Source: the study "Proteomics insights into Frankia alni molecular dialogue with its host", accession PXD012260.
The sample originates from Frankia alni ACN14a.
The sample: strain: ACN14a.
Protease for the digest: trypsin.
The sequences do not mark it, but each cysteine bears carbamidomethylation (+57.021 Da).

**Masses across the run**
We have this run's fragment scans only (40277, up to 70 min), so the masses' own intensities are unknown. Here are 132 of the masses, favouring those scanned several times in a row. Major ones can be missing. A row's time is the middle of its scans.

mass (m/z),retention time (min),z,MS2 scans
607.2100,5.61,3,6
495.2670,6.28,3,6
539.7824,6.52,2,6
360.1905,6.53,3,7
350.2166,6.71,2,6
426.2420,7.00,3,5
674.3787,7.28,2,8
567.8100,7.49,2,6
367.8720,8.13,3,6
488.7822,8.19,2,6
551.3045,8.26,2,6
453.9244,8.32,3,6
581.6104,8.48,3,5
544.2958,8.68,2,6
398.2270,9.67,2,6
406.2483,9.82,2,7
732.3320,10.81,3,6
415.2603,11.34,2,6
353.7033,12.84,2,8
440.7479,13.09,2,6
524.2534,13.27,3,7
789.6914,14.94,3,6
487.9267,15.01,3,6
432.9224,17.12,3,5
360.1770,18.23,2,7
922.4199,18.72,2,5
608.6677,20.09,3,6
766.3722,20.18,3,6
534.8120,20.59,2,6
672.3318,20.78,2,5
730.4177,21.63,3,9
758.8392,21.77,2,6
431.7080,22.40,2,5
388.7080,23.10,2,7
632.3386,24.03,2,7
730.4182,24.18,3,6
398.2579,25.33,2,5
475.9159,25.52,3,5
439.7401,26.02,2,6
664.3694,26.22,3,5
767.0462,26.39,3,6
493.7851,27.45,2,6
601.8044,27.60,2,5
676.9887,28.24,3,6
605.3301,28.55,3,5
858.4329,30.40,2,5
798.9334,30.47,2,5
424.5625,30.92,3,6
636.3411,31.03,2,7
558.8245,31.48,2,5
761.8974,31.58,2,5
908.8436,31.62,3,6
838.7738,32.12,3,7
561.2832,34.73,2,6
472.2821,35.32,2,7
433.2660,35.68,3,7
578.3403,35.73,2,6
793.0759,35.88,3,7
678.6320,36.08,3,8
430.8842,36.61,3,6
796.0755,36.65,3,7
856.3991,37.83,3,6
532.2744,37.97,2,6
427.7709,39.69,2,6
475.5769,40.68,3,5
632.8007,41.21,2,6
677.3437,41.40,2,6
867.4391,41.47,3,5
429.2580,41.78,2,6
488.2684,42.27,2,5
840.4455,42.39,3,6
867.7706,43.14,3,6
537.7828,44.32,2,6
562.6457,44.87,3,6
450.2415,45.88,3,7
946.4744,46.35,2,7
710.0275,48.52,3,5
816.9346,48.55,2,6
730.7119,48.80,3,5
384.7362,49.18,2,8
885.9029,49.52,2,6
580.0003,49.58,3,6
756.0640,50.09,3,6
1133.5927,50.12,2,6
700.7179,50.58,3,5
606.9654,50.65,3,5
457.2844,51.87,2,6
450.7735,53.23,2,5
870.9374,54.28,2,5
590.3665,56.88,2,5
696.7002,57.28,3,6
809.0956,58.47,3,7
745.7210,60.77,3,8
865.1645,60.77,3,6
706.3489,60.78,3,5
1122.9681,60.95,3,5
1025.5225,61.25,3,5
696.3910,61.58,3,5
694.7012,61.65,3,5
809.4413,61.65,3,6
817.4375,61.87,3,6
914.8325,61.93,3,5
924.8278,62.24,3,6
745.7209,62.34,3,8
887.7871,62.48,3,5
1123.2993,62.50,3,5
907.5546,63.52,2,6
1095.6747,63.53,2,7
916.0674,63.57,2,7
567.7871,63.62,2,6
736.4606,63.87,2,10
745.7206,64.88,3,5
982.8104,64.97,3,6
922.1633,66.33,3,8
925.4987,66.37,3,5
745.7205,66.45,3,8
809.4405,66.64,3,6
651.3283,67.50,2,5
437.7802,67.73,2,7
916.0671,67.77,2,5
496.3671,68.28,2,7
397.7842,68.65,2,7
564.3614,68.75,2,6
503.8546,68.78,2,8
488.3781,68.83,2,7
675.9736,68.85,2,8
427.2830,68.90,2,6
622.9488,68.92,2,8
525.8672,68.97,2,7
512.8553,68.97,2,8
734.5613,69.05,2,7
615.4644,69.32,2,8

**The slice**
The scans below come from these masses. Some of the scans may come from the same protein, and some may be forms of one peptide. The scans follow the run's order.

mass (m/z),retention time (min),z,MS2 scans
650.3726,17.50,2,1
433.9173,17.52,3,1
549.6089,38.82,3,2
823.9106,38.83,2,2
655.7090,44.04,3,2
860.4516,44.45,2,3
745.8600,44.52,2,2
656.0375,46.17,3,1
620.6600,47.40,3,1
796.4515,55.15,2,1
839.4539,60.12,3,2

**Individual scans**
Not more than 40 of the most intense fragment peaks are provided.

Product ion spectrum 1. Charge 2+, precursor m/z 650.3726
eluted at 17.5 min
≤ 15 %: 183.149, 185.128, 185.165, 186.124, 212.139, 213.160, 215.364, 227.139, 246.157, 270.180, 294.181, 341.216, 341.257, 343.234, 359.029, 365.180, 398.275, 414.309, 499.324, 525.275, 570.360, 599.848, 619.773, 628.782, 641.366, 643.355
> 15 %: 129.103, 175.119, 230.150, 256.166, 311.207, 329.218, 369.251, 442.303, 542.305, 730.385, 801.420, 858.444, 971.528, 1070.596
Suggested sequence: TKVLGASTPAQAR (confidence 0.99)
Source protein: Signal recognition particle receptor FtsY (ftsY, Q0RDN9)
Fragment ions:
ion	m/z
y1	175.119
y2	246.157
y5	542.305
y6	643.355
y7	730.385
y8	801.420
y9	858.444
y10	971.528
y11	1070.596
y12²⁺	599.848
b2	230.150
b3	329.218
b4	442.303
b5	499.324
b6	570.360
y5-NH3	525.275
b2-H2O	212.139
b3-H2O	311.207
a4	414.309
parent-H2O²⁺	641.366
internal VL-CO	185.165
internal VL	213.160
internal VLG	270.180
internal VLGA	341.216
internal KVL	341.257
internal KVLG	398.275

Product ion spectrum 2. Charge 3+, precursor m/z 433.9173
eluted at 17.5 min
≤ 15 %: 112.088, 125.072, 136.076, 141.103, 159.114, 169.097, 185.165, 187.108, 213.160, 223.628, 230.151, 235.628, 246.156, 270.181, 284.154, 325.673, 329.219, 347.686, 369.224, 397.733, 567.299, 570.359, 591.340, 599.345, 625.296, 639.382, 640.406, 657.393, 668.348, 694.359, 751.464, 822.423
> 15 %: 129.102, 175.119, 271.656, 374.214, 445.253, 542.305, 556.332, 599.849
The same neutral mass as scan 1, at another charge and at about the same time. Shared peaks include scan 1's b2, b3, b6, y1, y2, y5 and y12²⁺.
Suggested sequence: TKVLGASTPAQAR (confidence 0.99)
Source protein: Signal recognition particle receptor FtsY (ftsY, Q0RDN9)
Fragment ions:
ion	m/z
y1	175.119
y2	246.156
y3	374.214
y4	445.253
y5	542.305
y5²⁺	271.656
y12²⁺	599.849
b2	230.151
b3	329.219
b6	570.359
b7	657.393
y12-NH3²⁺	591.340
b7-H2O	639.382
internal PA-CO	141.103
internal PA	169.097
internal VL-CO	185.165
internal VL	213.160
internal VLG	270.181
imm(R-NH3)	112.088

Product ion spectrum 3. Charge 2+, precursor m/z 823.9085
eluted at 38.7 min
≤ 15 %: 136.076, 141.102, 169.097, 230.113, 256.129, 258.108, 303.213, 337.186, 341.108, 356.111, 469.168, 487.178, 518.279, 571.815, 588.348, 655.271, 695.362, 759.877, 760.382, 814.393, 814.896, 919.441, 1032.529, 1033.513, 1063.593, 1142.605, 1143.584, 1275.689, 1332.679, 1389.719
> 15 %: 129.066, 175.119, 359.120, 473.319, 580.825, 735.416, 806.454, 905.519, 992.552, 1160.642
Suggested sequence: GAEGGDPASVAFDAVKR (confidence 0.99)
Source protein: Signal recognition particle receptor FtsY (ftsY, Q0RDN9)
Fragment ions:
ion	m/z
y1	175.119
y2	303.213
y4	473.319
y5	588.348
y6	735.416
y7	806.454
y8	905.519
y9	992.552
y10	1063.593
y11	1160.642
y11²⁺	580.825
y12	1275.689
y13	1332.679
y14	1389.719
y14²⁺	695.362
y15²⁺	759.877
b2	129.066
b3	258.108
b6	487.178
b8	655.271
y11-H2O²⁺	571.815
b6-H2O	469.168
a3	230.113
parent-H2O²⁺	814.896
internal PA-CO	141.102
internal PA	169.097
internal PAS	256.129
internal EGGD	359.120
y15²⁺+i	760.382
Likely also present: QEDLQLSNAELEEK, 2+, precursor 823.40. Ions: y4 518.279, b7 814.393, y8 919.441, y9 1032.529

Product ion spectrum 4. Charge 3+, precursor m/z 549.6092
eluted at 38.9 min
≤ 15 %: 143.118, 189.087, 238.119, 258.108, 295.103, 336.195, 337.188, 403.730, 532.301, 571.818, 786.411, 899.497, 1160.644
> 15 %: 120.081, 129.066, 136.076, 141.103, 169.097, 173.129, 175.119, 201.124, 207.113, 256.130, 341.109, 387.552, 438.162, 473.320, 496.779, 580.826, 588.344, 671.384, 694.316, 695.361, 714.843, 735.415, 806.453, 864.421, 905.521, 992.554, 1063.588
Same neutral mass as scan 3, at another charge and at about the same time. Recurring here: that scan's y6, y7, y8, y9, y10, y11, y11²⁺ and y14²⁺.
Suggested sequence: GAEGGDPASVAFDAVKR (confidence 0.99)
Source protein: Signal recognition particle receptor FtsY (ftsY, Q0RDN9)
Fragment ions:
ion	m/z
y1	175.119
y4	473.320
y5	588.344
y6	735.415
y7	806.453
y7²⁺	403.730
y8	905.521
y9	992.554
y9²⁺	496.779
y10	1063.588
y10²⁺	532.301
y11	1160.644
y11²⁺	580.826
y14²⁺	695.361
b2	129.066
b3	258.108
y11-H2O²⁺	571.818
internal PA-CO	141.103
internal PA	169.097
internal PAS-H2O	238.119
internal PAS	256.130
imm(F)	120.081

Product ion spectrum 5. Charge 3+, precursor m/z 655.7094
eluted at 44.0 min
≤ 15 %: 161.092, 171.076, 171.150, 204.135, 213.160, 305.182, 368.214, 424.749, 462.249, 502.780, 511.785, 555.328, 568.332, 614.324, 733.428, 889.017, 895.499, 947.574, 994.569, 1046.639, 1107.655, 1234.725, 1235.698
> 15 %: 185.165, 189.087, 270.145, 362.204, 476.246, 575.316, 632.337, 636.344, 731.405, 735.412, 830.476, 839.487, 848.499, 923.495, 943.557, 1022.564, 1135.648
Suggested sequence: TSVPDRPAVVLVVGVNGTGK (confidence 0.99)
Source protein: Signal recognition particle receptor FtsY (ftsY, Q0RDN9)
Fragment ions:
ion	m/z
y2	204.135
y3	305.182
y4	362.204
y5	476.246
y6	575.316
y7	632.337
y8	731.405
y9	830.476
y10	943.557
y17²⁺	839.487
y18²⁺	889.017
b2	189.087
b9	923.495
b9²⁺	462.249
b10	1022.564
b10²⁺	511.785
b11	1135.648
b11²⁺	568.332
b12	1234.725
y7-H2O	614.324
b2-H2O	171.076
b3-H2O	270.145
b10-H2O²⁺	502.780
a2	161.092
a9	895.499
a10	994.569
a11	1107.655
internal VL-CO	185.165
internal VL	213.160
internal PDRPAV	636.344

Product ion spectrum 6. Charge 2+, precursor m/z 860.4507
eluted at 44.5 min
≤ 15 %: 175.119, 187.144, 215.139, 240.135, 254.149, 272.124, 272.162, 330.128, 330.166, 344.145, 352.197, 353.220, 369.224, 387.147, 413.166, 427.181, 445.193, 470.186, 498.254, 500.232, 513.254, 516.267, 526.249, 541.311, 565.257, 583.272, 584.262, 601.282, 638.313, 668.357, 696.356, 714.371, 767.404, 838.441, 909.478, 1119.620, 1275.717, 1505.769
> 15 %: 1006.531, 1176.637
Suggested sequence: TIDDVGLPAAPETAPPR (confidence 0.99)
Source protein: Signal recognition particle receptor FtsY (ftsY, Q0RDN9)
Fragment ions:
ion	m/z
y1	175.119
y3	369.224
y5	541.311
y7	767.404
y8	838.441
y9	909.478
y10	1006.531
y11	1119.620
y12	1176.637
y13	1275.717
y15	1505.769
b2	215.139
b3	330.166
b4	445.193
b6	601.282
b7	714.371
y3-NH3	352.197
b4-H2O	427.181
b5-H2O	526.249
b6-H2O	583.272
b7-H2O	696.356
a2	187.144
internal PAA	240.135
internal DVG	272.124
internal DDV	330.128
internal IDD	344.145
internal LPAA	353.220

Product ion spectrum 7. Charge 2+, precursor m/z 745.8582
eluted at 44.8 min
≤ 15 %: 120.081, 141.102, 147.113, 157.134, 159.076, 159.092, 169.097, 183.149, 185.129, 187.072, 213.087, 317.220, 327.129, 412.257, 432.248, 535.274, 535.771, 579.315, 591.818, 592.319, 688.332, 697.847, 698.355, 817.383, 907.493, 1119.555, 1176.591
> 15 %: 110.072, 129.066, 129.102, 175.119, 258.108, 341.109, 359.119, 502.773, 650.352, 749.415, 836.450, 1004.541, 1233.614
Compared with scan 3, the neutral mass is about 156.10 Da lighter. Shared peaks include that scan's b2 and b3. Moved by the same mass: that scan's y2 to 147.113 (y1 here), y4 to 317.220 (y3 here), y5 to 432.248 (y4 here), y6 to 579.315 (y5 here), y7 to 650.352 (y6 here).
Suggested sequence: GAEGGDPASVAFDAVK (confidence 0.99)
Source protein: Signal recognition particle receptor FtsY (ftsY, Q0RDN9)
Fragment ions:
ion	m/z
y1	147.113
y3	317.220
y4	432.248
y5	579.315
y6	650.352
y7	749.415
y8	836.450
y9	907.493
y10	1004.541
y10²⁺	502.773
y11	1119.555
y12	1176.591
y13	1233.614
b2	129.066
b3	258.108
y1-H2O	129.102
internal PA-CO	141.102
internal AS	159.076
internal PA	169.097
internal EG	187.072
internal DP	213.087
internal GGDP	327.129
internal EGGD	359.119
imm(F)	120.081

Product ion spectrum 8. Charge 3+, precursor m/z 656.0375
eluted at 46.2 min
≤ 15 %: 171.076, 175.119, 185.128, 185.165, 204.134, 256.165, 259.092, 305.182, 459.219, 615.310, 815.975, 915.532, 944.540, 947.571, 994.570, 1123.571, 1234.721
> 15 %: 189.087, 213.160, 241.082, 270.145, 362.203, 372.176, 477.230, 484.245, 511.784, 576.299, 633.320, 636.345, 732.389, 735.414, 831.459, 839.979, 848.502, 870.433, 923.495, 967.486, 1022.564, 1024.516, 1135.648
Relative to scan 5, this peptide measures about 0.98 Da heavier. Recurring here: that scan's b9, b10, b10²⁺, b11, b12, y2, y3 and y4. Moved by the same mass: that scan's y5 to 477.230, y6 to 576.299, y7 to 633.320, y8 to 732.389, y9 to 831.459.
Suggested sequence: TSVPDRPAVVLVVGVN[Deamidated]GTGK (confidence 0.99)
Source protein: Signal recognition particle receptor FtsY (ftsY, Q0RDN9)
Fragment ions:
ion	m/z
y2	204.134
y3	305.182
y4	362.203
y5	477.230
y6	576.299
y7	633.320
y8	732.389
y9	831.459
y10	944.540
y17²⁺	839.979
b2	189.087
b9	923.495
b10	1022.564
b10²⁺	511.784
b11	1135.648
b12	1234.721
y5-H2O	459.219
y7-H2O	615.310
b2-H2O	171.076
b3-H2O	270.145
a10	994.570
internal VL-CO	185.165
internal VL	213.160
internal VVG	256.165
internal PDRPAV	636.345

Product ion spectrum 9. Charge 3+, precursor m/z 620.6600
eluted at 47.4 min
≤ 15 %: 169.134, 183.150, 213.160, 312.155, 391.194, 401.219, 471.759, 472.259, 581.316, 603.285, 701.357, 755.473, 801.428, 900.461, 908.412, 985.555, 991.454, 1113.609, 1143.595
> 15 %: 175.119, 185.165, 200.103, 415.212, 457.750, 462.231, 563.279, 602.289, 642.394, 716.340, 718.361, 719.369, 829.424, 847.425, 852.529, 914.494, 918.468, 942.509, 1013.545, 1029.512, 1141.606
Suggested sequence: AMLRDELLAQVGTATDR (confidence 0.99)
Source protein: Signal recognition particle receptor FtsY (ftsY, Q0RDN9)
Fragment ions:
ion	m/z
y1	175.119
y3	391.194
y4	462.231
y5	563.279
y7	719.369
y8	847.425
y9	918.468
b6	716.340
b7	829.424
b7²⁺	415.212
b8	942.509
b8²⁺	471.759
b9	1013.545
b10	1141.606
y6-H2O	602.289
y7-H2O	701.357
y9-H2O	900.461
a7	801.428
a9	985.555
a10	1113.609
internal AQ	200.103
b8²⁺+i	472.259
Likely also present: LEGHADGVETPLGVLPTR, 3+, precursor 621.00. Ions: y6 642.394, y7 755.473, y8 852.529, b9 908.412

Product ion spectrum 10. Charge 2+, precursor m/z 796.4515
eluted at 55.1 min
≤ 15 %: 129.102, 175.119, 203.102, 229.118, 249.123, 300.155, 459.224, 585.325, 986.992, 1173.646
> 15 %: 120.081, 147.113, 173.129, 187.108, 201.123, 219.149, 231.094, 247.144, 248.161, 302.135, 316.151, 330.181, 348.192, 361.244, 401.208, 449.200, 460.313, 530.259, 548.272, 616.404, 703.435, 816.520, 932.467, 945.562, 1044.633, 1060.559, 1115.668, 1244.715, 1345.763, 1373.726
Suggested sequence: VFTEAVELSGVVLTK (confidence 0.99)
Source protein: Signal recognition particle receptor FtsY (ftsY, Q0RDN9)
Fragment ions:
ion	m/z
y1	147.113
y2	248.161
y3	361.244
y4	460.313
y6	616.404
y7	703.435
y8	816.520
y9	945.562
y10	1044.633
y11	1115.668
y12	1244.715
y13	1345.763
b2	247.144
b3	348.192
b5	548.272
y1-H2O	129.102
b3-H2O	330.181
b4-H2O	459.224
b5-H2O	530.259
a2	219.149
internal VE	229.118
internal FT	249.123
internal EAV	300.155
internal TEA	302.135
internal FTEA	449.200
imm(F)	120.081
Likely also present: SIDVDAQGEVAELKDNINAMVR, 3+, precursor 796.40. Ions: y1 175.119, b2 201.123, b3 316.151, y8 932.467, y9 1060.559, y10 1173.646, y12 1373.726

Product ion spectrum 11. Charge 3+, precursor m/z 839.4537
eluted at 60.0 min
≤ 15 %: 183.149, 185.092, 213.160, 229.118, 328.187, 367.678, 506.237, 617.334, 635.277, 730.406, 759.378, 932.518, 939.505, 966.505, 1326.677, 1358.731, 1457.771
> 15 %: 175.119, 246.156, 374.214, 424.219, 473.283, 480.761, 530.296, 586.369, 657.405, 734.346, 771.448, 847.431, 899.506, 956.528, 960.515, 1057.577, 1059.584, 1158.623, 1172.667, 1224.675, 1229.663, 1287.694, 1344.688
Suggested sequence: HGPVDEVLLVLDATTGQNALVQAR (confidence 0.99)
Source protein: Signal recognition particle receptor FtsY (ftsY, Q0RDN9)
Fragment ions:
ion	m/z
y1	175.119
y2	246.156
y3	374.214
y4	473.283
y5	586.369
y6	657.405
y7	771.448
y8	899.506
y9	956.528
y10	1057.577
y11	1158.623
y12	1229.663
y13	1344.688
y14	1457.771
b5	506.237
b6	635.277
b7	734.346
b7²⁺	367.678
b8	847.431
b8²⁺	424.219
b9	960.515
b9²⁺	480.761
b10	1059.584
b10²⁺	530.296
b11	1172.667
b12	1287.694
b13	1358.731
y9-NH3	939.505
y13-H2O	1326.677
a9	932.518
internal VL	213.160
internal EV	229.118
internal VLD	328.187

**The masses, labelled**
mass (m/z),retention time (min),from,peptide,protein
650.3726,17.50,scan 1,TKVLGASTPAQAR,ftsY
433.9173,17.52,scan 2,TKVLGASTPAQAR,ftsY
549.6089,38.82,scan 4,GAEGGDPASVAFDAVKR,ftsY
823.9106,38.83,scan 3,GAEGGDPASVAFDAVKR,ftsY
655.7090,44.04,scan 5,TSVPDRPAVVLVVGVNGTGK,ftsY
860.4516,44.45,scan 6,TIDDVGLPAAPETAPPR,ftsY
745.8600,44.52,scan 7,GAEGGDPASVAFDAVK,ftsY
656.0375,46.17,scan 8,TSVPDRPAVVLVVGVN[Deamidated]GTGK,ftsY
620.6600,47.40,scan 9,AMLRDELLAQVGTATDR,ftsY
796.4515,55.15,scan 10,VFTEAVELSGVVLTK,ftsY
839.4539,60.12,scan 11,HGPVDEVLLVLDATTGQNALVQAR,ftsY

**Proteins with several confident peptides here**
- Scans 1, 2, 3, 4, 5, 6, 7, 8, 9, 10 and 11: 8 peptides of Signal recognition particle receptor FtsY (ftsY, Q0RDN9). These scans cover residues 62-78, 181-210, 214-233, 281-297 and 334-372 of its 422 residues.